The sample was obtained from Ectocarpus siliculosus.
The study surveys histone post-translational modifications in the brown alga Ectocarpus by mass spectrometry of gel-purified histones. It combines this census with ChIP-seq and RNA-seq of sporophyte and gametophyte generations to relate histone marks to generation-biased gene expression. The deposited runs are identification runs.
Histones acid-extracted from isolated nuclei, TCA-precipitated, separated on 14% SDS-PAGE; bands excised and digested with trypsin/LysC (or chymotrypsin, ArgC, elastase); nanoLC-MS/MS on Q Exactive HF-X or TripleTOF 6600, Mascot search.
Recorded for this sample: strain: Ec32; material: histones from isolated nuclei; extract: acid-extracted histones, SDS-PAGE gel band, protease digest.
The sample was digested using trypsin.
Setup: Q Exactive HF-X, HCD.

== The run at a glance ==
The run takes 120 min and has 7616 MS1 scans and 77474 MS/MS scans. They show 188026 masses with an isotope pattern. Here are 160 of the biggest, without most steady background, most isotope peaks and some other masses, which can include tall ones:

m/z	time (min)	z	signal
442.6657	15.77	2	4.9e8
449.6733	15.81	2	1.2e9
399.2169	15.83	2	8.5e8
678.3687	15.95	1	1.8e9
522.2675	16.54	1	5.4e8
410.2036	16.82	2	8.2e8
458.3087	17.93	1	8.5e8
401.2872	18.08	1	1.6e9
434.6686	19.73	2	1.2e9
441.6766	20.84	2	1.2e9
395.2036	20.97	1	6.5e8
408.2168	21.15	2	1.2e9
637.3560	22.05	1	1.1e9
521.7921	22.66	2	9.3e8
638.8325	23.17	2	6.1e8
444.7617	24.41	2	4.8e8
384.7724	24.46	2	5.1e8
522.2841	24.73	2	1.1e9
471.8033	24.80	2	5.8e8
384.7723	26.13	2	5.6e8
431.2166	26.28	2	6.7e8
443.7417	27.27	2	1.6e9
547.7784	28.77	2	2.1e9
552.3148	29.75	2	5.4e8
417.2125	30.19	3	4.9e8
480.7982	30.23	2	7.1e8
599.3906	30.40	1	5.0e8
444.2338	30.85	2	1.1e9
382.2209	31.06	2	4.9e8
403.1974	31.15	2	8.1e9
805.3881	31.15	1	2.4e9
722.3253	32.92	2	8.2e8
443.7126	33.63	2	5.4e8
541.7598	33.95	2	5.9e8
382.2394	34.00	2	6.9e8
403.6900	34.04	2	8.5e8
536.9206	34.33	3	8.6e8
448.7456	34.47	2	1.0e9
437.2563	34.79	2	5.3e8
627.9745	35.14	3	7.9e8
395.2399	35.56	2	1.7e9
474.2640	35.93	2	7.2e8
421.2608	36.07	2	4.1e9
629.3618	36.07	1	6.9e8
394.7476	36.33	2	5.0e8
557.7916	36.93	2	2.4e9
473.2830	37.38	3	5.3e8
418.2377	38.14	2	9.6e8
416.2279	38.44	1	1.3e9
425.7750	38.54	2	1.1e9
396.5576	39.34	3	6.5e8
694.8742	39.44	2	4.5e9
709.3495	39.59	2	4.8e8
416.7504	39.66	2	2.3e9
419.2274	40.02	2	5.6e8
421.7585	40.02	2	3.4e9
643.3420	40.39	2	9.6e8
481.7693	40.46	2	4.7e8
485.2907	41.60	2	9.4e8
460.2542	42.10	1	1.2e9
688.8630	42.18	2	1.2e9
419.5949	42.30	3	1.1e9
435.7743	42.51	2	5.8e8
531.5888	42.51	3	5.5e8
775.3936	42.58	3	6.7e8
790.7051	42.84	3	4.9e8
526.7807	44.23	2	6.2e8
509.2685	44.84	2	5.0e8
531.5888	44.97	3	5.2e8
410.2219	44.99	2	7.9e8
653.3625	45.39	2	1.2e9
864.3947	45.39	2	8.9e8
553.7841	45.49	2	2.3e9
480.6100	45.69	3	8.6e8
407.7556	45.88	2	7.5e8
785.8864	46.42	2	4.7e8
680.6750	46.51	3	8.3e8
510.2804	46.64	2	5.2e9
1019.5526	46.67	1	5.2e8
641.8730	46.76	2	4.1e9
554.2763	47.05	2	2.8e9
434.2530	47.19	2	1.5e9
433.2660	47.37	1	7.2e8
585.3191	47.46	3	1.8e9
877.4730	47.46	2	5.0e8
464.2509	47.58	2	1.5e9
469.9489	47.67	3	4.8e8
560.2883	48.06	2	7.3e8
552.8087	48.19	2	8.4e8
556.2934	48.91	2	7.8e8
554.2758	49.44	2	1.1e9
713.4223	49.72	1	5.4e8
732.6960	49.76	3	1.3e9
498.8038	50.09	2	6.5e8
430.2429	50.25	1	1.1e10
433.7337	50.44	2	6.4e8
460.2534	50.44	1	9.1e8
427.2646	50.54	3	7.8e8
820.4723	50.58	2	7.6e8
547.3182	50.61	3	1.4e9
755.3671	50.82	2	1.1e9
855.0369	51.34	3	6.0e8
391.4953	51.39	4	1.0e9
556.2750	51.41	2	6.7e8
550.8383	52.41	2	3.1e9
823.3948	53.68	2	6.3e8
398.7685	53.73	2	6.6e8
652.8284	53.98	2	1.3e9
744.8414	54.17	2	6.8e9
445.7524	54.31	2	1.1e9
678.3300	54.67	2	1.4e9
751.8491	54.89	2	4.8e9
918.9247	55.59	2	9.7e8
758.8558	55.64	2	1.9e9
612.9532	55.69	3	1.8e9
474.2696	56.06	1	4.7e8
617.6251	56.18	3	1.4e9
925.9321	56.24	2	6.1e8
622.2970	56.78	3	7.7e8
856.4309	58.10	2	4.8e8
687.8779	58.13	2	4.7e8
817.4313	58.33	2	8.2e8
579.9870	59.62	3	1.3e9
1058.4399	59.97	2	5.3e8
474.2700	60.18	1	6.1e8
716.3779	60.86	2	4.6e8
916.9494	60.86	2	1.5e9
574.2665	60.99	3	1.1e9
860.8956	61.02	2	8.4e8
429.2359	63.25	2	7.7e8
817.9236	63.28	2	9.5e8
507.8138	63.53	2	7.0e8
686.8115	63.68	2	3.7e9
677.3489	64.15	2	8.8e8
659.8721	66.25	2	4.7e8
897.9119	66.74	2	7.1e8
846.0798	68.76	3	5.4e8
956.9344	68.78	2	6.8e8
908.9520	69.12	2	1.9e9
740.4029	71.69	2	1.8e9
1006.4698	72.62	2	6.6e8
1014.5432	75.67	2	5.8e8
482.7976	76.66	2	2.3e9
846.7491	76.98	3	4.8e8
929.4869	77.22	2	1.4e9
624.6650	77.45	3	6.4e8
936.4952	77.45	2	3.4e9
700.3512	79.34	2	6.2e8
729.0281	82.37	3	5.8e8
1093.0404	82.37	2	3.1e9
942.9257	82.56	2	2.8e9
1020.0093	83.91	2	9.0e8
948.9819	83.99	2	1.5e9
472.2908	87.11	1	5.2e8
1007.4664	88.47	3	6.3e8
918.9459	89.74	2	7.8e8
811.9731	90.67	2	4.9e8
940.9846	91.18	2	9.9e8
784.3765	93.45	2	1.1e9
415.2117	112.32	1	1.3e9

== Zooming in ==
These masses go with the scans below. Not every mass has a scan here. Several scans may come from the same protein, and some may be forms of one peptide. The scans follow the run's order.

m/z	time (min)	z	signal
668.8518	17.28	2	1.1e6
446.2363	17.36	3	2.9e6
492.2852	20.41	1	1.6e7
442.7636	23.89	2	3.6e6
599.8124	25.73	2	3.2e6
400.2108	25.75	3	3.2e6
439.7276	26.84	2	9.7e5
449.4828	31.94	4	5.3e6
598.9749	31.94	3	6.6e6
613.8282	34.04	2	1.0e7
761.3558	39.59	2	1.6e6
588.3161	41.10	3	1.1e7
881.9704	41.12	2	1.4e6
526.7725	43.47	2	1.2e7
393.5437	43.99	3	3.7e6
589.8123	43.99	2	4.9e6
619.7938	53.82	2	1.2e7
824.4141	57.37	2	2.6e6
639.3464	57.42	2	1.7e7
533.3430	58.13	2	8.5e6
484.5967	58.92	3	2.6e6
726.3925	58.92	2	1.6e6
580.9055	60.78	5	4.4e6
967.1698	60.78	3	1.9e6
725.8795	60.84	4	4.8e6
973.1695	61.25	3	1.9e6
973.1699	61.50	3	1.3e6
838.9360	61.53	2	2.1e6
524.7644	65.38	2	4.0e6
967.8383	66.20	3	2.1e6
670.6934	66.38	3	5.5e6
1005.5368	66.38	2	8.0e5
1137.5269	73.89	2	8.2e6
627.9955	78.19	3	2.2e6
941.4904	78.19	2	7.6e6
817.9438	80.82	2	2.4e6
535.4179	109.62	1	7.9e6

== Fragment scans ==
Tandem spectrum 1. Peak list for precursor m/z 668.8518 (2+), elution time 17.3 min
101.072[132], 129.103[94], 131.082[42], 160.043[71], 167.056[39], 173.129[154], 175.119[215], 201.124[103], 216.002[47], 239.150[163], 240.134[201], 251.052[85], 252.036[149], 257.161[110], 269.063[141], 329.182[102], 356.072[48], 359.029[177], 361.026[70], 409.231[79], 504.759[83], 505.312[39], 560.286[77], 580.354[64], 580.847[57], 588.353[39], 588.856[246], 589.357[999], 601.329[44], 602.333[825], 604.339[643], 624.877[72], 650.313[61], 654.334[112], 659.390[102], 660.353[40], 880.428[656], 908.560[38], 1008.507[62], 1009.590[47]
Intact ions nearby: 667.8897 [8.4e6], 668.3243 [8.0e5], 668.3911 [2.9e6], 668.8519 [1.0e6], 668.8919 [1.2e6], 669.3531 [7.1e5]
Peak assignments: 880.428 = y8; 175.119 = y1; 173.129 = a2; 101.072 = imm. Q; 654.334 = y6; 201.124 = b2; 329.182 = b3; 504.759 = y9^2; 560.286 = y10-17^2
Sequences that fit:
* TVQKPEPSSHAR, 90%
Protein: DUF4139 domain-containing protein (Esi_0069_0070, D8LRN7)

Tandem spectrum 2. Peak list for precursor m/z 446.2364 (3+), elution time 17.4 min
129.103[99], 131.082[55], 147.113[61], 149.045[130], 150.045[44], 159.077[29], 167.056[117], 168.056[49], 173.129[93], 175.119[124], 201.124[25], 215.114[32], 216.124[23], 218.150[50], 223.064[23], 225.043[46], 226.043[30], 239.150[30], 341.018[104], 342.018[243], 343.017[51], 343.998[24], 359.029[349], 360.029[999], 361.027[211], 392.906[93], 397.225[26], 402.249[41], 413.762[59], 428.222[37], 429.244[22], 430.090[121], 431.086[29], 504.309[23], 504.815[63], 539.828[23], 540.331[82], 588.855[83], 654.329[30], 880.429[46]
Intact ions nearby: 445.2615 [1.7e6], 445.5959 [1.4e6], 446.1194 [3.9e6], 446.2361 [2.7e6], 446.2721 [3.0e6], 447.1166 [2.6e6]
The same neutral mass as scan 1, in a different charge state and at about the same time. Shared peaks include that scan's b2, y1, y6 and y8.
Peak assignments: 175.119 = y1; 173.129 = a2; 880.429 = y8; 654.329 = y6; 201.124 = b2
Sequences that fit:
* TVQKPEPSSHAR, 90%
Protein: DUF4139 domain-containing protein (Esi_0069_0070, D8LRN7)

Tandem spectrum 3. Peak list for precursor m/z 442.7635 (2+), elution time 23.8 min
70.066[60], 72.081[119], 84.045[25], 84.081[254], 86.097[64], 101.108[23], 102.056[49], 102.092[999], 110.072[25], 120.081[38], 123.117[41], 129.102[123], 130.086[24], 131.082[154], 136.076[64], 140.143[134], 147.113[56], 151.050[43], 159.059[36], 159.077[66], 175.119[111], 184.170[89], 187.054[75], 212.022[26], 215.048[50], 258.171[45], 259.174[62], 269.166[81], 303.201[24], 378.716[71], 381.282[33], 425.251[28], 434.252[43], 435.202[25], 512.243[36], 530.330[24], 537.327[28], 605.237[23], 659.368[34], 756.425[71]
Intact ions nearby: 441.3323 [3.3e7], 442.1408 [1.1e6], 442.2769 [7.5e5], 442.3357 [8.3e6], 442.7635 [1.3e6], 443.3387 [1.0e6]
Peak assignments: 84.081 = imm. K-17; 175.119 = y1; 378.716 = y6^2; 756.425 = y6; 86.097 = imm. L/I; 70.066 = imm. P; 102.056 = imm. E; 434.252 = parent-17^2; 659.368 = y5; 84.045 = imm. E-18; 530.330 = y4; 101.108 = a1
Sequences that fit:
* KPEEILR, 80%
Protein: 50S ribosomal protein L13 (Esi_0076_0090, D8LST0), if the peptide is right

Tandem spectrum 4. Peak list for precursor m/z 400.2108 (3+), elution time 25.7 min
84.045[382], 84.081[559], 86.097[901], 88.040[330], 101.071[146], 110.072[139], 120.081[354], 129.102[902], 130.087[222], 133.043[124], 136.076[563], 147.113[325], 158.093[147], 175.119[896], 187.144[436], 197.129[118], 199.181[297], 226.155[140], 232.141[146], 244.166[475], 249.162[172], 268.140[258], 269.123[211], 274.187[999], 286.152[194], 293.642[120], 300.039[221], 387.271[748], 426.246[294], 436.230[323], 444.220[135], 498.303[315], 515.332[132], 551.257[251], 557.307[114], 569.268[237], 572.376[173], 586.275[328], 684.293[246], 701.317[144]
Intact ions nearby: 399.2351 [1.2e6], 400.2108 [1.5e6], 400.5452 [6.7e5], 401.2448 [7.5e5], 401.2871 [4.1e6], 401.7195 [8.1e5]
Peak assignments: 274.187 = y2; 86.097 = imm. L/I; 175.119 = y1; 387.271 = y3; 84.045 = imm. E-18; 88.040 = imm. D; 436.230 = b4-18; 498.303 = y4-17; 268.140 = b2-18; 551.257 = b5-18; 684.293 = b6; 569.268 = b5; 269.123 = b2-17; 286.152 = b2; 158.093 = y1-17; 101.071 = imm. Q; 515.332 = y4
Sequences that fit:
* ERPADDQLVR, 99%
Protein: 50S ribosomal protein L13 (Esi_0076_0090, D8LST0)

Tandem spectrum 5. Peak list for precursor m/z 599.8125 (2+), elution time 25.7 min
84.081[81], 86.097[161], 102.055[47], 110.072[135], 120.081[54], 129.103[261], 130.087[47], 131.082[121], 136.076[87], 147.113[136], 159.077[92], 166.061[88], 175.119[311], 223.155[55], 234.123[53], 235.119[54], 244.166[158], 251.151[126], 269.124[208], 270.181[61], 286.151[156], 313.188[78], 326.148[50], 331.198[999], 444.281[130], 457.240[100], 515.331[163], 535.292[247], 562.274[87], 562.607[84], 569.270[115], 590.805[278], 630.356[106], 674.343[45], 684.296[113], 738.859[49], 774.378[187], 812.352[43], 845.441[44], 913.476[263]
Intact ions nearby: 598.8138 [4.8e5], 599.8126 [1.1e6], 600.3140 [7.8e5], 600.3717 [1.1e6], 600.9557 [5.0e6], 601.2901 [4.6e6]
Same neutral mass as scan 4, in a different charge state and at about the same time. Recurring here: scan 4's b2, b5, b6, y1 and y4.
Peak assignments: 175.119 = y1; 590.805 = parent-18^2; 913.476 = y8; 535.292 = y9^2; 269.124 = b2-17; 515.331 = y4; 86.097 = imm. L/I; 286.151 = b2; 569.270 = b5; 684.296 = b6; 630.356 = y5; 457.240 = y8^2; 102.055 = a1; 812.352 = b7
Sequences that fit:
* ERPADDQLVR, 99%
Protein: 50S ribosomal protein L13 (Esi_0076_0090, D8LST0)

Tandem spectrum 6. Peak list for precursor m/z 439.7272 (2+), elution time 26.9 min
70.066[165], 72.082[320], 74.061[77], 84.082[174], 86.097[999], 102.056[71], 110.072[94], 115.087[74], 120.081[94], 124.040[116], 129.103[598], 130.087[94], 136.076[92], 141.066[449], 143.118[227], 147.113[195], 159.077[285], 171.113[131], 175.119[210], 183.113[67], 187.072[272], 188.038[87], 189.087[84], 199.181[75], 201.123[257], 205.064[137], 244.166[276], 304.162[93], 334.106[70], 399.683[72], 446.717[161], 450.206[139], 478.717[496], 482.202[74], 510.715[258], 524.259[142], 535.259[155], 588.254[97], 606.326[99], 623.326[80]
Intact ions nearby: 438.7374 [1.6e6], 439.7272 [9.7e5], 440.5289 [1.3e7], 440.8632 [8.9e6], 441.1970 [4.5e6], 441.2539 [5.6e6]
Peak assignments: 86.097 = imm. L/I; 129.103 = y1-18; 72.082 = imm. V; 244.166 = y2; 143.118 = a2; 147.113 = y1; 84.082 = imm. K-17; 70.066 = imm. P; 171.113 = b2; 130.087 = y1-17
Sequences that fit:
* AVM[Oxidation]GM[Oxidation]LPK, 35%
Protein: 50S ribosomal protein L13 (Esi_0076_0090, D8LST0), if the peptide is right

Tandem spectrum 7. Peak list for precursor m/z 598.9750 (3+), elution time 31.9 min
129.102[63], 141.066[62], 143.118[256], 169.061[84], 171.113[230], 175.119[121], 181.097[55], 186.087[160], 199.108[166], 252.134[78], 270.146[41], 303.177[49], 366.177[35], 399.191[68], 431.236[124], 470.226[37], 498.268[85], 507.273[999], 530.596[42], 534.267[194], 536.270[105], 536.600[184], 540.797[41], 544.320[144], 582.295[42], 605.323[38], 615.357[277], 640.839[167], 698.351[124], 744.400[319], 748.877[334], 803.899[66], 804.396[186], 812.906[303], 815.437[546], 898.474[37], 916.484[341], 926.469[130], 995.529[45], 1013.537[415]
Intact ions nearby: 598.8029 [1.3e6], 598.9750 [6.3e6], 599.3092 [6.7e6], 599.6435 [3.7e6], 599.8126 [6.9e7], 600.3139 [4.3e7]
Peak assignments: 748.877 = y12^2; 812.906 = y13^2; 143.118 = a2; 171.113 = b2; 804.396 = y13-17^2; 640.839 = y10^2; 698.351 = y11^2; 175.119 = y1; 803.899 = y13-18^2; 540.797 = y8^2; 605.323 = y9^2
Sequences that fit:
* AVQTDAEQHRLELER, 99%
Protein: DUF4139 domain-containing protein (Esi_0069_0070, D8LRN7)
Another precursor seems to contribute: ANPTAEALQQR (2+), giving 186.087 = b2; 303.177 = y2; 431.236 = y3; 544.320 = y4; 615.357 = y5; 744.400 = y6; 815.437 = y7; 916.484 = y8; 1013.537 = y9

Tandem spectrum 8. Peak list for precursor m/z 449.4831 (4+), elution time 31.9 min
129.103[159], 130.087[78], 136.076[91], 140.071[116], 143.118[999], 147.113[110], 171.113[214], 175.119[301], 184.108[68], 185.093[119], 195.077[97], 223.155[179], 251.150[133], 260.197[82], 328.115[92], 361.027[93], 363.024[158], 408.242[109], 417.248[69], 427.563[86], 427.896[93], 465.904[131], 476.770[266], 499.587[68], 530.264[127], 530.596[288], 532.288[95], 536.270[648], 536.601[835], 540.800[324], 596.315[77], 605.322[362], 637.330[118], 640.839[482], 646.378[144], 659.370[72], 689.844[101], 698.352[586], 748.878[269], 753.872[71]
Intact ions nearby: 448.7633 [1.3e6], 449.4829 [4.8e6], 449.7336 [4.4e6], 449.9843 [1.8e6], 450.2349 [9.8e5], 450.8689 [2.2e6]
The same neutral mass as scan 7, at another charge and at about the same time. Recurring here: scan 7's b2, y1, y8^2, y9^2, y10^2, y11^2 and y12^2.
Peak assignments: 143.118 = a2; 698.352 = y11^2; 640.839 = y10^2; 605.322 = y9^2; 540.800 = y8^2; 175.119 = y1; 748.878 = y12^2; 476.770 = y7^2; 171.113 = b2; 465.904 = y11^3; 408.242 = y6^2; 689.844 = b12^2; 532.288 = y8-17^2; 427.896 = y10^3 iso1; 427.563 = y10^3; 596.315 = y9-18^2; 659.370 = y5; 417.248 = y3; 499.587 = y12^3
Sequences that fit:
* AVQTDAEQHRLELER, 99%
Protein: DUF4139 domain-containing protein (Esi_0069_0070, D8LRN7)

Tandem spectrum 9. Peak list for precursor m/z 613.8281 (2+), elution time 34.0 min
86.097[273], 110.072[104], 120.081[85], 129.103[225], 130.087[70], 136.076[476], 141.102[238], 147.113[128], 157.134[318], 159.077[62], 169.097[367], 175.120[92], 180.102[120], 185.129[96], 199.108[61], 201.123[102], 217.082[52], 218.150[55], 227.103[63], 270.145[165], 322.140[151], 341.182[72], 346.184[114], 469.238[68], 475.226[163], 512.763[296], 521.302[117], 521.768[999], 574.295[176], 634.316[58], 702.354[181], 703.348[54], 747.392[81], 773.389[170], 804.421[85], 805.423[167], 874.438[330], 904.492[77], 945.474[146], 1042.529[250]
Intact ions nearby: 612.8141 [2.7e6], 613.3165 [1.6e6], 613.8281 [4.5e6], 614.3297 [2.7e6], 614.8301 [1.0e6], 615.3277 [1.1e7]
Peak assignments: 521.768 = y11^2; 169.097 = PA internal; 874.438 = y9; 157.134 = a2; 512.763 = y11-18^2; 86.097 = imm. L/I; 1042.529 = y11; 141.102 = PA-28 internal; 702.354 = y7; 574.295 = y6; 773.389 = y8; 270.145 = PAT internal; 475.226 = y5; 945.474 = y10; 346.184 = y4; 185.129 = b2; 175.120 = y1; 341.182 = PATA internal; 469.238 = PATAQ internal
Sequences that fit:
* AIPATAQVEGGGR, 99%
Protein: DUF4139 domain-containing protein (Esi_0069_0070, D8LRN7)

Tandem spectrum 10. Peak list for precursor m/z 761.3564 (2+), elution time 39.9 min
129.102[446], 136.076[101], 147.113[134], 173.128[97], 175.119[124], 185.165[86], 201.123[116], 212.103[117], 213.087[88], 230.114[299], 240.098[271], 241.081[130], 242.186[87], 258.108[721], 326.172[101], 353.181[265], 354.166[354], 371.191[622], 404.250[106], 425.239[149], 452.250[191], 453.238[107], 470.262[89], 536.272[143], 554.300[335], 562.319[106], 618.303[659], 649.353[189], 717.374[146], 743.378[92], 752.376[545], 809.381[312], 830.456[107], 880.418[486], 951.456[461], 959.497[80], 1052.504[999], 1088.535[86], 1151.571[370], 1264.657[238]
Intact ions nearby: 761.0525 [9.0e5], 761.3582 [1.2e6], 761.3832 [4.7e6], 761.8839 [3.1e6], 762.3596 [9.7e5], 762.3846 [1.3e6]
Peak assignments: 618.303 = y5; 230.114 = b3; 717.374 = y6; 175.119 = y1; 212.103 = b3-18; 830.456 = y7; 1088.535 = y9; 959.497 = y8
Sequences that fit:
* TGAGM[Oxidation]EELVPM[Oxidation]QAR, 99%
Protein: DUF4139 domain-containing protein (Esi_0069_0070, D8LRN7)

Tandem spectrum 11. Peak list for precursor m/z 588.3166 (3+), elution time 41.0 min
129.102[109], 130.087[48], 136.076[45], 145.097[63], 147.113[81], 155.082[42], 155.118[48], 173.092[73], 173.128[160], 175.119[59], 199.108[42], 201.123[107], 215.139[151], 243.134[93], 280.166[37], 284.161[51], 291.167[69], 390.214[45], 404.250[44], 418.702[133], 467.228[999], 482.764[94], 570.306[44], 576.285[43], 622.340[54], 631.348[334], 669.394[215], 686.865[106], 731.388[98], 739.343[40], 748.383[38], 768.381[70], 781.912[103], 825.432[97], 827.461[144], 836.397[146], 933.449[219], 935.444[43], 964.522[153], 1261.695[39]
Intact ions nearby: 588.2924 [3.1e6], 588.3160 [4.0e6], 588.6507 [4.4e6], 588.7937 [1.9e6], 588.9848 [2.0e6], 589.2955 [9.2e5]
Peak assignments: 631.348 = y13^2; 669.394 = y7; 173.128 = a2; 964.522 = y10; 827.461 = y9; 129.102 = y1-18; 201.123 = b2; 686.865 = y14-18^2; 781.912 = y16^2; 731.388 = y15^2; 825.432 = y17^2; 482.764 = y10^2; 147.113 = y1; 173.092 = TA internal; 291.167 = y3; 145.097 = TA-28 internal; 622.340 = y13-18^2; 284.161 = b3-18; 130.087 = y1-17; 404.250 = y4; 199.108 = PT internal; 155.082 = TA-18 internal; 1261.695 = y13
Sequences that fit:
* LSTAEPTVHGTPPALGSK, 99%
Protein: DUF4139 domain-containing protein (Esi_0069_0070, D8LRN7)

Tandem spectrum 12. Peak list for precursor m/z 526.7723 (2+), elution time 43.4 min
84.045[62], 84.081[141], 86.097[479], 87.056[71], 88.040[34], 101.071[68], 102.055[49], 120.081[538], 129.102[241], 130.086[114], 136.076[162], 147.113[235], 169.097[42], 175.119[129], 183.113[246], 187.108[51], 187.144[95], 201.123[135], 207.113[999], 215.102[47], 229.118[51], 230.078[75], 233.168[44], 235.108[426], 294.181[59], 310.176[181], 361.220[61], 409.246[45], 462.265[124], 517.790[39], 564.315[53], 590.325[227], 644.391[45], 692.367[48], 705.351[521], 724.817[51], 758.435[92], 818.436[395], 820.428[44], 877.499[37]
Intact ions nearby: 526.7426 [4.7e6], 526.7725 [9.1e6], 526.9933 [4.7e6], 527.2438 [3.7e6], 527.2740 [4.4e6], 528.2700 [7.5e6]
Peak assignments: 207.113 = a2; 120.081 = imm. F; 705.351 = y6; 86.097 = imm. L/I; 235.108 = b2; 818.436 = y7; 590.325 = y5; 201.123 = ID-28 internal; 175.119 = y1; 462.265 = y4; 101.071 = imm. Q; 84.045 = imm. Q-17; 361.220 = y3; 229.118 = ID internal; 187.108 = SV internal; 169.097 = SV-18 internal; 88.040 = imm. D
Sequences that fit:
* SFIDQTSVR, 99%
Protein: DUF4139 domain-containing protein (Esi_0069_0070, D8LRN7)

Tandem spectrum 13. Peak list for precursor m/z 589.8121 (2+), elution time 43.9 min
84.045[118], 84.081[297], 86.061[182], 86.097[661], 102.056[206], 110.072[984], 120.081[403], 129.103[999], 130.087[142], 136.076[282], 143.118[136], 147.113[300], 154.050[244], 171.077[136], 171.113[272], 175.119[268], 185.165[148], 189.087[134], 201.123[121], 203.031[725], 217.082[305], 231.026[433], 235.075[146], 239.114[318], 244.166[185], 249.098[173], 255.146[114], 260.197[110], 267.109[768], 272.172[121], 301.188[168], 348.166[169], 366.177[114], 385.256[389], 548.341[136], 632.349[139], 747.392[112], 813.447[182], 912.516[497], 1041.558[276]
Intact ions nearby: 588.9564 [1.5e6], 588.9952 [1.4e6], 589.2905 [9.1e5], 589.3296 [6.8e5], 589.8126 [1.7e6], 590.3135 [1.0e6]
Peak assignments: 110.072 = imm. H; 267.109 = b2; 86.097 = imm. L/I; 912.516 = y8; 385.256 = y3; 239.114 = a2; 1041.558 = y9; 175.119 = y1; 102.056 = imm. E; 813.447 = y7; 249.098 = b2-18; 348.166 = b3-18; 272.172 = y2; 84.045 = imm. E-18; 366.177 = b3; 255.146 = y2-17
Sequences that fit:
* HEVELADLPR, 99%
Protein: DUF4139 domain-containing protein (Esi_0069_0070, D8LRN7)

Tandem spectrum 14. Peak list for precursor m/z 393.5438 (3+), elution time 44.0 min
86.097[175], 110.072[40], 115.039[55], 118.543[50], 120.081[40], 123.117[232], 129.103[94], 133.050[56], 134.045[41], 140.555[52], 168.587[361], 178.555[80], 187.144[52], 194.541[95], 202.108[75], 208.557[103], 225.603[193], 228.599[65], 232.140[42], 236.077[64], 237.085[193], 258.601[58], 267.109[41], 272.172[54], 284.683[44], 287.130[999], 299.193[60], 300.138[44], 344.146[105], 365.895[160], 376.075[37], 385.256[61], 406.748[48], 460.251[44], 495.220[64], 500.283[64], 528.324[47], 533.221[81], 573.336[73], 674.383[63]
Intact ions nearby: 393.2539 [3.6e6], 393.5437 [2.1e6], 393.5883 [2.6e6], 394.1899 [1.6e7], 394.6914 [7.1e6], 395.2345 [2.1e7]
The same neutral mass as scan 13, in a different charge state and at about the same time. The peaks in common include that scan's b2, y2 and y3.
Peak assignments: 86.097 = imm. L/I; 500.283 = y4; 495.220 = b4; 385.256 = y3; 272.172 = y2; 267.109 = b2; 110.072 = imm. H
Sequences that fit:
* HEVELADLPR, 90%
Protein: DUF4139 domain-containing protein (Esi_0069_0070, D8LRN7)

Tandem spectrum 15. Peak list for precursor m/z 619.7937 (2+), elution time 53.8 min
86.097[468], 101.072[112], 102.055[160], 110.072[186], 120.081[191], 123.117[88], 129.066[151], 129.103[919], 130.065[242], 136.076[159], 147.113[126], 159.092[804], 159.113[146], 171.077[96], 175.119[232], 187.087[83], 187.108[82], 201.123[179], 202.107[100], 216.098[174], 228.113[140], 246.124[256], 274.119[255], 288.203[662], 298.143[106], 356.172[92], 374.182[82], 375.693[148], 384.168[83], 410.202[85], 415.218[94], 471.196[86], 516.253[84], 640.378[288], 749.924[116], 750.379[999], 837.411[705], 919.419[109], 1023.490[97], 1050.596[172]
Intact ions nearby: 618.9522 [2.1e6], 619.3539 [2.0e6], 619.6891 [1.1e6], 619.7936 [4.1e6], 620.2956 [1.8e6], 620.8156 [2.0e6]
Peak assignments: 750.379 = y6; 159.092 = imm. W; 837.411 = y7; 288.203 = y2; 86.097 = imm. L/I; 246.124 = SW-28 internal; 274.119 = SW internal; 175.119 = y1; 216.098 = b3; 136.076 = imm. Y; 129.066 = b2; 375.693 = y6^2; 101.072 = a2; 1023.490 = y8; 471.196 = b5-18; 410.202 = y7-18^2; 384.168 = b4-18
Sequences that fit:
* GASWSPSYDLR, 99%
Protein: DUF4139 domain-containing protein (Esi_0069_0070, D8LRN7)

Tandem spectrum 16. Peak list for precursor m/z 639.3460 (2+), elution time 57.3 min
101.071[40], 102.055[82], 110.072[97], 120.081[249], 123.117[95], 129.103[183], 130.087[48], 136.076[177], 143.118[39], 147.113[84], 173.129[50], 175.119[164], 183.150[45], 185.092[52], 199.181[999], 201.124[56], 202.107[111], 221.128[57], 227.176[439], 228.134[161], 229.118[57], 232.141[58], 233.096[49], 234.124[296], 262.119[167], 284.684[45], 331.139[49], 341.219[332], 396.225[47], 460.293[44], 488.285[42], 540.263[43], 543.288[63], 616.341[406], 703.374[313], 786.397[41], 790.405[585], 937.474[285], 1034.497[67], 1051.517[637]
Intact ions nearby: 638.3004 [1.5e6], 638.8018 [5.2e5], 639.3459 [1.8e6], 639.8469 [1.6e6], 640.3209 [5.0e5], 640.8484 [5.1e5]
Peak assignments: 199.181 = a2; 1051.517 = y10; 790.405 = y8; 227.176 = b2; 616.341 = y6; 341.219 = b3; 703.374 = y7; 234.124 = NF-28 internal; 937.474 = y9; 120.081 = imm. F; 262.119 = NF internal; 175.119 = y1; 228.134 = IN internal; 1034.497 = y10-17; 232.141 = y2; 201.124 = SL internal; 185.092 = SP internal; 173.129 = SL-28 internal; 460.293 = a4; 488.285 = b4
Sequences that fit:
* IINFSSPSSLGR, 99%
Protein: DUF4139 domain-containing protein (Esi_0069_0070, D8LRN7)

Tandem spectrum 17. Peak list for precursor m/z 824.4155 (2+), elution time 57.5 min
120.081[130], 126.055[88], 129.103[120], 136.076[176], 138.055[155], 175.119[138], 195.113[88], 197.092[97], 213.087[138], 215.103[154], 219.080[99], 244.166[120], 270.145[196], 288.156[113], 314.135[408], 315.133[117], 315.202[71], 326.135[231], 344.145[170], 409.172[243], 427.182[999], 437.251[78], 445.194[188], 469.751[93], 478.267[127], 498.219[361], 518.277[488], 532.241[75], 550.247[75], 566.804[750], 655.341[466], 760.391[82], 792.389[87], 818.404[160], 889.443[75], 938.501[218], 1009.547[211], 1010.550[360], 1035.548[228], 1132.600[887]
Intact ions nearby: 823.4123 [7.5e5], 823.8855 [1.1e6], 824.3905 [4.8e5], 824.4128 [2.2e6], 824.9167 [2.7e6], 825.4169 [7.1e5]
Peak assignments: 427.182 = b4-18; 1132.600 = y12; 566.804 = y12^2; 518.277 = y11^2; 655.341 = y7; 498.219 = b5-18; 326.135 = b3-18; 1035.548 = y11; 938.501 = y10; 270.145 = TAP internal; 445.194 = b4; 344.145 = b3; 215.103 = b2; 478.267 = PPPSV internal; 129.103 = y1-18; 244.166 = y2; 197.092 = b2-18; 469.751 = y10^2; 195.113 = PP internal; 315.202 = y3
Sequences that fit:
* [Acetyl]-ATETAPPPSVPGADAPK, 99%
Protein: DUF4139 domain-containing protein (Esi_0069_0070, D8LRN7)

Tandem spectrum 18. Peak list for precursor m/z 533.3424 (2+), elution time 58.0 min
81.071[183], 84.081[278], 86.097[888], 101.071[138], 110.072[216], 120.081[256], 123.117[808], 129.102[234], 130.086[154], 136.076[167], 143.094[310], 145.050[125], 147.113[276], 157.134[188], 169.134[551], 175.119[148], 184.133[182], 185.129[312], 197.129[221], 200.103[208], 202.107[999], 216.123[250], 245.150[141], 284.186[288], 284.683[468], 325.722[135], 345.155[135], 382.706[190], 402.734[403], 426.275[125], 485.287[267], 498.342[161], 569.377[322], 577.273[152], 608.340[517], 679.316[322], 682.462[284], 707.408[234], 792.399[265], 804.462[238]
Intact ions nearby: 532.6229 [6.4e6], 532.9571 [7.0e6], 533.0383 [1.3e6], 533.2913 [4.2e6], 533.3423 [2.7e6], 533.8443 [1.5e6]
Peak assignments: 86.097 = imm. L/I; 569.377 = y5; 185.129 = b2; 682.462 = y6; 157.134 = a2; 498.342 = y4; 175.119 = y1; 101.071 = imm. Q
Sequences that fit:
* LAAQIAPIIR, 99%
Protein: 50S ribosomal protein L13 (Esi_0076_0090, D8LST0)

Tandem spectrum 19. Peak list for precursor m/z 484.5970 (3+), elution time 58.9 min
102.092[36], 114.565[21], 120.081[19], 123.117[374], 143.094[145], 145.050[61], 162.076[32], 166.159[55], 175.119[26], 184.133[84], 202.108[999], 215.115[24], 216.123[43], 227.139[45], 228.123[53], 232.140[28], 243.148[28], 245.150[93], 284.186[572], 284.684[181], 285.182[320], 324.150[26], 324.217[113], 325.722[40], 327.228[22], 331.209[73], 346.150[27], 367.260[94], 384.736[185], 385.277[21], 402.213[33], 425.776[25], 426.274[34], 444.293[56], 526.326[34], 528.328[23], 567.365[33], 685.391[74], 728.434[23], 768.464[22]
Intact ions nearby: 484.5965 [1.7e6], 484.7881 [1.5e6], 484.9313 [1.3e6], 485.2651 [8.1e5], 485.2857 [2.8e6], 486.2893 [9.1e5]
Peak assignments: 331.209 = y3; 444.293 = y4; 232.140 = y2; 175.119 = y1; 215.115 = y2-17
Sequences that fit:
* WHLIDASGQIVGR, 90%
Protein: 50S ribosomal protein L13 (Esi_0076_0090, D8LST0)

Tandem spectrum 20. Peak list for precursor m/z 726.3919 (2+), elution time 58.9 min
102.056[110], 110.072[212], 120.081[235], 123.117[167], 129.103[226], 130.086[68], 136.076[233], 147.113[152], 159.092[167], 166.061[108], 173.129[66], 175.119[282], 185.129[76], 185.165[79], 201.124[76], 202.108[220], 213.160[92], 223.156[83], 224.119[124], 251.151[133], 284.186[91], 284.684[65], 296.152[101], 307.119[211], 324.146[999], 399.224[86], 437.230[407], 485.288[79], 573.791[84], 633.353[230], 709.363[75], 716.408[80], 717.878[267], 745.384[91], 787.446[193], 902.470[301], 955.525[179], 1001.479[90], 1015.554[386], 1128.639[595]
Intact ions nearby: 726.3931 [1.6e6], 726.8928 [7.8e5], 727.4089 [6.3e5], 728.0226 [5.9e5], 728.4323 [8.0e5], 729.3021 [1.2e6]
Peak assignments: 324.146 = b2; 1128.639 = y11; 437.230 = b3; 1015.554 = y10; 902.470 = y9; 175.119 = y1; 717.878 = parent-17^2; 633.353 = y12^2; 110.072 = imm. H; 787.446 = y8; 159.092 = imm. W; 251.151 = HL internal; 296.152 = a2; 213.160 = IV internal; 223.156 = HL-28 internal; 716.408 = y7; 185.165 = IV-28 internal
Sequences that fit:
* WHLIDASGQIVGR, 99%
Protein: 50S ribosomal protein L13 (Esi_0076_0090, D8LST0)

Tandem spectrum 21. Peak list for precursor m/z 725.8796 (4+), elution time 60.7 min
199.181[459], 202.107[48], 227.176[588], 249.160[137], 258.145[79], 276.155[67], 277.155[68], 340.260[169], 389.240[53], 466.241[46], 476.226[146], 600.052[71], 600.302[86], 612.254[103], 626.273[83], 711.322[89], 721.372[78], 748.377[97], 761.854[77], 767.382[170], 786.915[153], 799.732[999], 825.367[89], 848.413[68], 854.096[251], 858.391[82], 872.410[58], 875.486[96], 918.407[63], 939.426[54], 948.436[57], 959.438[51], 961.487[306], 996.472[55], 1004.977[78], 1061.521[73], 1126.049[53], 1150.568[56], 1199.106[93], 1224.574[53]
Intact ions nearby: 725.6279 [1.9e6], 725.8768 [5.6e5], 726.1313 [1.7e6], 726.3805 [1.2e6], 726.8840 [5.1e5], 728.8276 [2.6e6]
Peak assignments: 799.732 = y22^3; 227.176 = b2; 199.181 = a2; 961.487 = y17^2; 767.382 = y21^3; 340.260 = b3; 786.915 = y14^2; 476.226 = PGPSH internal; 249.160 = IY-28 internal; 748.377 = y20^3; 875.486 = y8; 1199.106 = y22^2; 258.145 = y2-18; 721.372 = parent-17^4; 277.155 = IY internal; 276.155 = y2; 1150.568 = y21^2; 389.240 = y3
Sequences that fit:
* LLIYPGPSHPHDDRLPTDSAQSLLEK via the M+1 peak, 90%
Protein: 50S ribosomal protein L13 (Esi_0076_0090, D8LST0)

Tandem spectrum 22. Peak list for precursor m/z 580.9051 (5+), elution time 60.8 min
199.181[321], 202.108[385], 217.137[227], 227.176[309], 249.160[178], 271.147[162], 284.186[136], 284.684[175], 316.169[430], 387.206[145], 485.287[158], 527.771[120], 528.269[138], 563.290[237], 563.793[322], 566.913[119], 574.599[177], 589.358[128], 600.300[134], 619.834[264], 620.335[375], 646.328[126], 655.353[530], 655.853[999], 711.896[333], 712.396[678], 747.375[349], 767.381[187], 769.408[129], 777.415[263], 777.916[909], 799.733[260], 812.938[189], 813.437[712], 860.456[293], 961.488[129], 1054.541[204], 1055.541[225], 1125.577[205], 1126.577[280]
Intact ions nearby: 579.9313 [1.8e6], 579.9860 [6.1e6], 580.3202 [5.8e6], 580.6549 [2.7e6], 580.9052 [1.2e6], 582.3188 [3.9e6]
Peak assignments: 777.916 = y14-18^2; 199.181 = a2; 227.176 = b2; 799.733 = y22^3; 563.290 = y15^3; 767.381 = y21^3; 961.488 = y17^2; 589.358 = y5
Sequences that fit:
* LLIYPGPSHPHDDRLPTDSAQSLLEK via the M+1 peak, 55%
Protein: 50S ribosomal protein L13 (Esi_0076_0090, D8LST0), if the peptide is right

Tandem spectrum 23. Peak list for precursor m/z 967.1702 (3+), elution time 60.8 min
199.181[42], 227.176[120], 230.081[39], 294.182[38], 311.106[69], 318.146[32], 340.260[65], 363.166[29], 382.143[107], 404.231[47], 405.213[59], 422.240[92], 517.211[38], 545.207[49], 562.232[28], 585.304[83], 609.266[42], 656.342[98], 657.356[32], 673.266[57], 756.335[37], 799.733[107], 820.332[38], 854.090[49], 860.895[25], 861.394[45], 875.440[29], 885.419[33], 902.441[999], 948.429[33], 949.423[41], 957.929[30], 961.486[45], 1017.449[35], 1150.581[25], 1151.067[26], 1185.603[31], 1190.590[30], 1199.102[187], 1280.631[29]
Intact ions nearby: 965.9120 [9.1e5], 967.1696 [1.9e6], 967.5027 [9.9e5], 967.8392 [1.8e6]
Peak assignments: 1199.102 = y22^2; 227.176 = b2; 340.260 = b3; 854.090 = y23^3; 961.486 = y17^2; 199.181 = a2; 1190.590 = b22-18^2; 1280.631 = y23^2; 1150.581 = y21^2
Sequences that fit:
* LLIYPGPSHPHDDRLPTDSAQSLLEK, 60%
Protein: 50S ribosomal protein L13 (Esi_0076_0090, D8LST0), if the peptide is right

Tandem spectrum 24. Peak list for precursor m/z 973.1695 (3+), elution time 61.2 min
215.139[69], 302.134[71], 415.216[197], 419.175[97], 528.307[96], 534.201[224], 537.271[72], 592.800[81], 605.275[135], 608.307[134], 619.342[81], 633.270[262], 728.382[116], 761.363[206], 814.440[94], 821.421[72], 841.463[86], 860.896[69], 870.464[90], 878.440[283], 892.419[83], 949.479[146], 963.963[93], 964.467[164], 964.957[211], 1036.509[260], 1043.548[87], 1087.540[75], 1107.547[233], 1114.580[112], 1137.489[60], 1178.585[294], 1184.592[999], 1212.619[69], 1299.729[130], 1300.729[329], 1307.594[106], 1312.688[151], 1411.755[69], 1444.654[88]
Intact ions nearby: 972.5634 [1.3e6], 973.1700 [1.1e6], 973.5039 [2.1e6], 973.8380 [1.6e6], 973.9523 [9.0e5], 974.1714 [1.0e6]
Peak assignments: 1178.585 = y13; 878.440 = y9; 1036.509 = y11; 1107.547 = y12; 415.216 = b4; 949.479 = y10; 608.307 = y6; 728.382 = b7; 1114.580 = y13-64; 528.307 = b5; 814.440 = y9-64; 870.464 = b17^2; 1043.548 = y12-64; 841.463 = b8; 821.421 = y8; 537.271 = y5; 302.134 = TEA internal; 215.139 = b2
Sequences that fit:
* LTEAIAELQKPSSASNVAASAGNVAAM[Oxidation]ATK, 90%
Protein: DUF4139 domain-containing protein (Esi_0069_0070, D8LRN7)

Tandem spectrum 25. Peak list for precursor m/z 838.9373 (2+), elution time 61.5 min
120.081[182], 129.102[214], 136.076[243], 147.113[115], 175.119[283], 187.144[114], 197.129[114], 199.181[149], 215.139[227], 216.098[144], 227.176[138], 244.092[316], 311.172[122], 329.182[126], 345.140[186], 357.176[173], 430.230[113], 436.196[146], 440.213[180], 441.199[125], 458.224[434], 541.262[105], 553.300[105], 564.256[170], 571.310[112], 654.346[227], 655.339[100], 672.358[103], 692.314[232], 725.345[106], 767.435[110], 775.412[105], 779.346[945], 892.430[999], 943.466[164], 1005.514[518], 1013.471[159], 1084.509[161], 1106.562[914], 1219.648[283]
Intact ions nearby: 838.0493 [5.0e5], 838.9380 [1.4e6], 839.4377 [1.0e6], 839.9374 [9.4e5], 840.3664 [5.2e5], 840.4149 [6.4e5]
Peak assignments: 892.430 = y7; 779.346 = y6; 1106.562 = y9; 1005.514 = y8; 458.224 = b4; 244.092 = NE internal; 175.119 = y1; 1219.648 = y10; 692.314 = y5; 654.346 = b6-18; 215.139 = b2; 345.140 = TNE internal; 440.213 = b4-18; 357.176 = NEL internal; 564.256 = y4; 199.181 = IL-28 internal; 436.196 = y3; 216.098 = TN internal; 227.176 = IL internal; 329.182 = b3; 441.199 = b4-17; 311.172 = b3-18; 187.144 = a2; 197.129 = b2-18; 430.230 = a4; 571.310 = b5; 767.435 = b7-18; 553.300 = b5-18; 672.358 = b6
Sequences that fit:
* LTNELTILSQQC[Propionamide]SR, 75%
Protein: DUF4139 domain-containing protein (Esi_0069_0070, D8LRN7), if the peptide is right

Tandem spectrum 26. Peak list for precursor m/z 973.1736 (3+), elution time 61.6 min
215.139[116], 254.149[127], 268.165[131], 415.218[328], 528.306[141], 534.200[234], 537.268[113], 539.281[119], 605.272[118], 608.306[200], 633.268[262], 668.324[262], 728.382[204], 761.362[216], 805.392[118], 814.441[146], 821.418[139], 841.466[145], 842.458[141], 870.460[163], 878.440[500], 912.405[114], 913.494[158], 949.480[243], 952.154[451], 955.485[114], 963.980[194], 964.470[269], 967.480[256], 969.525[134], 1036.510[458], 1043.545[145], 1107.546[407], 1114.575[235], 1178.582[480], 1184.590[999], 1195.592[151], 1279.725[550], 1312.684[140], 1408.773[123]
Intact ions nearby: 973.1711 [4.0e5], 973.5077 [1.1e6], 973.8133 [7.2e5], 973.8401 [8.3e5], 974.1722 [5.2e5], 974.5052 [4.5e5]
The same precursor as scan 24 and at about the same time. Recurring here: that scan's y5, y6, y8, y9, y10, y11, y12 and y13.
Peak assignments: 878.440 = y9; 1178.582 = y13; 1036.510 = y11; 1107.546 = y12; 415.218 = b4; 949.480 = y10; 728.382 = b7; 608.306 = y6; 870.460 = b17^2; 1195.592 = y25^2; 814.441 = y9-64; 841.466 = b8; 1043.545 = y12-64; 528.306 = b5; 821.418 = y8; 969.525 = b9; 215.139 = b2; 537.268 = y5
Sequences that fit:
* LTEAIAELQKPSSASNVAASAGNVAAM[Oxidation]ATK, 90%
Protein: DUF4139 domain-containing protein (Esi_0069_0070, D8LRN7)

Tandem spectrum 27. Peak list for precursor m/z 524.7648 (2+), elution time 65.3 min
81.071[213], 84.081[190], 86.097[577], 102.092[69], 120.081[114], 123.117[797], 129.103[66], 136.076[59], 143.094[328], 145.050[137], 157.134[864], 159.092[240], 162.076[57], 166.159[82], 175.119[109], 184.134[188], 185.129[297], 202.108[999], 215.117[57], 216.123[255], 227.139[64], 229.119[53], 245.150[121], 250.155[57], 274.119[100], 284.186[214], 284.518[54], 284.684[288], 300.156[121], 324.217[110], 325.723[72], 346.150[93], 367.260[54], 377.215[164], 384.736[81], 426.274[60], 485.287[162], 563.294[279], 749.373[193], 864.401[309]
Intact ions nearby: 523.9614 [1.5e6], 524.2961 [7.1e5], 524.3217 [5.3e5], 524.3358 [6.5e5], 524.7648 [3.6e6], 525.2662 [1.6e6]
Peak assignments: 157.134 = a2; 86.097 = imm. L/I; 864.401 = y6; 185.129 = b2; 563.294 = y4; 159.092 = imm. W; 749.373 = y5; 377.215 = y3; 300.156 = b3; 175.119 = y1
Sequences that fit:
* ALDWWTTR, 99%
Protein: DUF4139 domain-containing protein (Esi_0069_0070, D8LRN7)

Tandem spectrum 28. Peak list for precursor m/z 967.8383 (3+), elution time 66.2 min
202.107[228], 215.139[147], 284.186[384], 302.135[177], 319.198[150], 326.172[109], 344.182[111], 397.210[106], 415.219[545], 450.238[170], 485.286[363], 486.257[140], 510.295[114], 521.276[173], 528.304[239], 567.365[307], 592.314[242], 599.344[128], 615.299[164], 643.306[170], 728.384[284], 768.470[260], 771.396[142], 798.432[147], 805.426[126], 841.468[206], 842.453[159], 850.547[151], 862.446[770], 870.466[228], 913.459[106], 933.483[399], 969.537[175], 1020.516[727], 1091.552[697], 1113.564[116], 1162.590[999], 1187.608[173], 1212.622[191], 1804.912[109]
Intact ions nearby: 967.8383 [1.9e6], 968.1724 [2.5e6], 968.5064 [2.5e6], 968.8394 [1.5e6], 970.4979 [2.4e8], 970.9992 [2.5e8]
Relative to scan 24, this peptide measures about 15.99 Da lighter. Shared peaks include scan 24's b2, b4, b5, b7, b8 and b17^2. Moved by the same mass: that scan's y5 to 521.276, y6 to 592.314, y8 to 805.426, y9 to 862.446, y10 to 933.483.
Peak assignments: 1162.590 = y13; 862.446 = y9; 1020.516 = y11; 1091.552 = y12; 415.219 = b4; 933.483 = y10; 728.384 = b7; 592.314 = y6; 528.304 = b5; 870.466 = b17^2; 841.468 = b8; 302.135 = TEA internal; 521.276 = y5; 1187.608 = y25^2; 450.238 = y4; 319.198 = y3; 215.139 = b2; 599.344 = b6; 805.426 = y8; 510.295 = b5-18; 344.182 = b3; 326.172 = b3-18; 397.210 = b4-18
Sequences that fit:
* LTEAIAELQKPSSASNVAASAGNVAAMATK, 99%
Protein: DUF4139 domain-containing protein (Esi_0069_0070, D8LRN7)

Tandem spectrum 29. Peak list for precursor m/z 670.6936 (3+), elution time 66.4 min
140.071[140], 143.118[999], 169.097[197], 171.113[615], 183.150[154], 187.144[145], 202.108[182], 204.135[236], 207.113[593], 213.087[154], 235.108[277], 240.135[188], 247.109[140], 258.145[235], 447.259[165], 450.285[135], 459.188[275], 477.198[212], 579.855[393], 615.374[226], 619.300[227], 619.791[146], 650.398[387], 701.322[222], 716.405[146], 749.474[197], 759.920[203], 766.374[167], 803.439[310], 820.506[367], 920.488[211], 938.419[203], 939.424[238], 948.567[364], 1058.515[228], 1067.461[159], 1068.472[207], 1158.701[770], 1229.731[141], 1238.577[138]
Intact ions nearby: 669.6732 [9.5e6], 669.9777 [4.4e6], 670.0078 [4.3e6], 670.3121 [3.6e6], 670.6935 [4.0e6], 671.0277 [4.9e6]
Peak assignments: 143.118 = a2; 1158.701 = y10; 171.113 = b2; 207.113 = SF-28 internal; 579.855 = y10^2; 650.398 = y5; 820.506 = y7; 948.567 = y8; 803.439 = y15^2; 235.108 = SF internal; 258.145 = b3; 615.374 = y11^2; 920.488 = y17^2; 759.920 = y14^2; 749.474 = y6; 169.097 = AP internal; 240.135 = b3-18; 447.259 = VTVF internal; 716.405 = y13^2; 1229.731 = y11; 450.285 = y3
Sequences that fit:
* AVSFSSSDAPIQAVTVFRK, 99%
Protein: DUF4139 domain-containing protein (Esi_0069_0070, D8LRN7)

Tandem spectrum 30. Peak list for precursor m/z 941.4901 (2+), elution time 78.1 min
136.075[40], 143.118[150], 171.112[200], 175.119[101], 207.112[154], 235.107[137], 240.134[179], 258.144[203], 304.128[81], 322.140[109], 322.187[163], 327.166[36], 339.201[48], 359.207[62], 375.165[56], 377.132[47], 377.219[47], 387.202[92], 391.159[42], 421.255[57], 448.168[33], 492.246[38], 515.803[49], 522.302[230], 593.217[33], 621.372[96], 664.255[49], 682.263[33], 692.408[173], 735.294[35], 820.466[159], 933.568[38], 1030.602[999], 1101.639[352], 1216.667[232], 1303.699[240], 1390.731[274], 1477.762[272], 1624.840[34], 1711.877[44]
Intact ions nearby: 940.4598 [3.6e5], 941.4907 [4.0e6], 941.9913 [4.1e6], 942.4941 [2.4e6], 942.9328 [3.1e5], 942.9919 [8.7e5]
Relative to scan 29, the neutral mass is about 128.09 Da lighter. Recurring here: scan 29's b2 and b3. Moved by the same mass: that scan's y3 to 322.187 (y2 here), y5 to 522.302 (y4 here), y6 to 621.372 (y5 here), y7 to 692.408 (y6 here), y8 to 820.466 (y7 here).
Peak assignments: 1030.602 = y9; 1101.639 = y10; 1390.731 = y13; 1477.762 = y14; 1303.699 = y12; 1216.667 = y11; 522.302 = y4; 258.144 = b3; 171.112 = b2; 240.134 = b3-18; 692.408 = y6; 322.187 = y2; 820.466 = y7; 207.112 = SF-28 internal; 143.118 = a2; 235.107 = SF internal; 322.140 = SFS internal; 175.119 = y1; 621.372 = y5; 387.202 = b4-18; 304.128 = SFS-18 internal; 421.255 = y3; 515.803 = y9^2; 339.201 = PIQ internal; 377.132 = SSSD internal; 1711.877 = y16; 492.246 = b5; 1624.840 = y15
Sequences that fit:
* AVSFSSSDAPIQAVTVFR, 99%
Protein: DUF4139 domain-containing protein (Esi_0069_0070, D8LRN7)

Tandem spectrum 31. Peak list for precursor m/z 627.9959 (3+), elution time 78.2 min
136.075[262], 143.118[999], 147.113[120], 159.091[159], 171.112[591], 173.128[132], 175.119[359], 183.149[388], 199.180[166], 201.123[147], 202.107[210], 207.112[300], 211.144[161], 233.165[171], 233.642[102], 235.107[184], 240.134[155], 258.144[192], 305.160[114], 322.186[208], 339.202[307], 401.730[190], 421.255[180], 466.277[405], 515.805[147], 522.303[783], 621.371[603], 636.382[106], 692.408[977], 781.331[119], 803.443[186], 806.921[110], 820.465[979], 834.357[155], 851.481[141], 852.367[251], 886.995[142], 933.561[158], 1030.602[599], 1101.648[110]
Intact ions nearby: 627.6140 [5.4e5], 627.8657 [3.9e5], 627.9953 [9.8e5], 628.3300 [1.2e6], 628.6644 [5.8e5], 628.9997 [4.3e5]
Same neutral mass as scan 30, at another charge and at about the same time. The peaks in common include scan 30's y3, y4, y5, y6, y7, y9, y9^2 and y10.
Peak assignments: 143.118 = a2; 820.465 = y7; 692.408 = y6; 522.303 = y4; 621.371 = y5; 1030.602 = y9; 171.112 = b2; 183.149 = PI-28 internal; 175.119 = y1; 339.202 = PIQ internal; 207.112 = SF-28 internal; 852.367 = b9; 322.186 = y2; 258.144 = b3; 401.730 = y7-18^2; 803.443 = y7-17; 235.107 = SF internal; 421.255 = y3; 211.144 = PI internal; 834.357 = b9-18; 240.134 = b3-18; 515.805 = y9^2; 201.123 = VT internal; 173.128 = VT-28 internal; 781.331 = b8; 305.160 = y2-17; 1101.648 = y10
Sequences that fit:
* AVSFSSSDAPIQAVTVFR, 99%
Protein: DUF4139 domain-containing protein (Esi_0069_0070, D8LRN7)

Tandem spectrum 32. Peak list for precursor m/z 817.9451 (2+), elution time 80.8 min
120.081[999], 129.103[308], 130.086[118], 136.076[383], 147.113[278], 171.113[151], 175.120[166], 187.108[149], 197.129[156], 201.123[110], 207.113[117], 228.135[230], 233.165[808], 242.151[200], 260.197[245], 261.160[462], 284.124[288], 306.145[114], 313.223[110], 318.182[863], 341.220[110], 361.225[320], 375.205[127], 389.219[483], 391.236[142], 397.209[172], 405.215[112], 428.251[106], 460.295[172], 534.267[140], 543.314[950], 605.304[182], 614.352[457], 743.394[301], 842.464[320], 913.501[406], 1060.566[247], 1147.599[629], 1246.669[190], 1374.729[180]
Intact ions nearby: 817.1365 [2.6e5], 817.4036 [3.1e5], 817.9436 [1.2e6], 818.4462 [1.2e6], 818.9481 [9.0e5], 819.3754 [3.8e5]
Peak assignments: 120.081 = imm. F; 543.314 = y5; 318.182 = b3; 233.165 = a2; 1147.599 = y11; 389.219 = b4; 261.160 = b2; 614.352 = y6; 913.501 = y9; 842.464 = y8; 361.225 = a4; 129.103 = y1-18; 743.394 = y7; 284.124 = PAD internal; 147.113 = y1; 1060.566 = y10; 260.197 = y2; 228.135 = GAV internal; 242.151 = LGA internal; 1246.669 = y12; 1374.729 = y14; 397.209 = VEAP internal; 171.113 = LG internal; 187.108 = VS internal; 130.086 = y1-17; 306.145 = SFA internal; 405.215 = AVSF internal; 341.220 = LGAV internal; 428.251 = y4-18
Sequences that fit:
* FLGAVSFAVEAPADIK, 99%
Protein: DUF4139 domain-containing protein (Esi_0069_0070, D8LRN7)

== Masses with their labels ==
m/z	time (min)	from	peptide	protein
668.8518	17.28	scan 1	TVQKPEPSSHAR	DUF4139 domain-containing protein (D8LRN7)
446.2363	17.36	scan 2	TVQKPEPSSHAR	DUF4139 domain-containing protein (D8LRN7)
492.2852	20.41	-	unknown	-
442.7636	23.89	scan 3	KPEEILR (uncertain)	50S ribosomal protein L13 (D8LST0), if the peptide is right
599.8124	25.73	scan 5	ERPADDQLVR	50S ribosomal protein L13 (D8LST0)
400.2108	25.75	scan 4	ERPADDQLVR	50S ribosomal protein L13 (D8LST0)
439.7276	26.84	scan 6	AVM[Oxidation]GM[Oxidation]LPK (only a guess)	50S ribosomal protein L13 (D8LST0), if the peptide is right
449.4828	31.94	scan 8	AVQTDAEQHRLELER	DUF4139 domain-containing protein (D8LRN7)
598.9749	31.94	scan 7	AVQTDAEQHRLELER	DUF4139 domain-containing protein (D8LRN7)
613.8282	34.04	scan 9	AIPATAQVEGGGR	DUF4139 domain-containing protein (D8LRN7)
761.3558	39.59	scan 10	TGAGM[Oxidation]EELVPM[Oxidation]QAR	DUF4139 domain-containing protein (D8LRN7)
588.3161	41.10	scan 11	LSTAEPTVHGTPPALGSK	DUF4139 domain-containing protein (D8LRN7)
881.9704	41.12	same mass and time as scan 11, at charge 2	LSTAEPTVHGTPPALGSK	DUF4139 domain-containing protein (D8LRN7)
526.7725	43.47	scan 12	SFIDQTSVR	DUF4139 domain-containing protein (D8LRN7)
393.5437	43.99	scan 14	HEVELADLPR	DUF4139 domain-containing protein (D8LRN7)
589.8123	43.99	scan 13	HEVELADLPR	DUF4139 domain-containing protein (D8LRN7)
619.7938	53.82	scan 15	GASWSPSYDLR	DUF4139 domain-containing protein (D8LRN7)
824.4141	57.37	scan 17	[Acetyl]-ATETAPPPSVPGADAPK	DUF4139 domain-containing protein (D8LRN7)
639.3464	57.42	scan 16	IINFSSPSSLGR	DUF4139 domain-containing protein (D8LRN7)
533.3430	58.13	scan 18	LAAQIAPIIR	50S ribosomal protein L13 (D8LST0)
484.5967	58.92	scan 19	WHLIDASGQIVGR	50S ribosomal protein L13 (D8LST0)
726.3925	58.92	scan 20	WHLIDASGQIVGR	50S ribosomal protein L13 (D8LST0)
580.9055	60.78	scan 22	LLIYPGPSHPHDDRLPTDSAQSLLEK via the M+1 peak (uncertain)	50S ribosomal protein L13 (D8LST0), if the peptide is right
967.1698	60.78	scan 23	LLIYPGPSHPHDDRLPTDSAQSLLEK (uncertain)	50S ribosomal protein L13 (D8LST0), if the peptide is right
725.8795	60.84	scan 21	LLIYPGPSHPHDDRLPTDSAQSLLEK via the M+1 peak	50S ribosomal protein L13 (D8LST0)
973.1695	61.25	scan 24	LTEAIAELQKPSSASNVAASAGNVAAM[Oxidation]ATK	DUF4139 domain-containing protein (D8LRN7)
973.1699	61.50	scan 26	LTEAIAELQKPSSASNVAASAGNVAAM[Oxidation]ATK	DUF4139 domain-containing protein (D8LRN7)
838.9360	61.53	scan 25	LTNELTILSQQC[Propionamide]SR (uncertain)	DUF4139 domain-containing protein (D8LRN7), if the peptide is right
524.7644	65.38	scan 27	ALDWWTTR	DUF4139 domain-containing protein (D8LRN7)
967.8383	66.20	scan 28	LTEAIAELQKPSSASNVAASAGNVAAMATK	DUF4139 domain-containing protein (D8LRN7)
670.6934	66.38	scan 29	AVSFSSSDAPIQAVTVFRK	DUF4139 domain-containing protein (D8LRN7)
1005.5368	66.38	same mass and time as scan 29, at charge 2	AVSFSSSDAPIQAVTVFRK	DUF4139 domain-containing protein (D8LRN7)
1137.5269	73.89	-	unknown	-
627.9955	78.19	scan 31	AVSFSSSDAPIQAVTVFR	DUF4139 domain-containing protein (D8LRN7)
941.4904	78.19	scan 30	AVSFSSSDAPIQAVTVFR	DUF4139 domain-containing protein (D8LRN7)
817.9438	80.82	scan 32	FLGAVSFAVEAPADIK	DUF4139 domain-containing protein (D8LRN7)
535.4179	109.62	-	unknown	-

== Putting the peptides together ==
- Scans 1, 2, 7, 8, 9, 10, 11, 12, 13, 14, 15, 16, 17, 24, 26, 27, 28, 29, 30, 31 and 32: 15 peptides of DUF4139 domain-containing protein (Esi_0069_0070, D8LRN7). These scans cover residues 2-37, 45-75, 176-198, 201-230, 257-267, 298-315, 321-332, 341-354 and 381-409 of its 646 residues. Scan 25 may belong here too.
- Scans 4, 5, 18, 19, 20 and 21: 4 peptides of 50S ribosomal protein L13 (Esi_0076_0090, D8LST0). These scans cover residues 15-37, 86-95 and 122-147 of its 172 residues. Scans 3, 6, 22 and 23 may belong here too.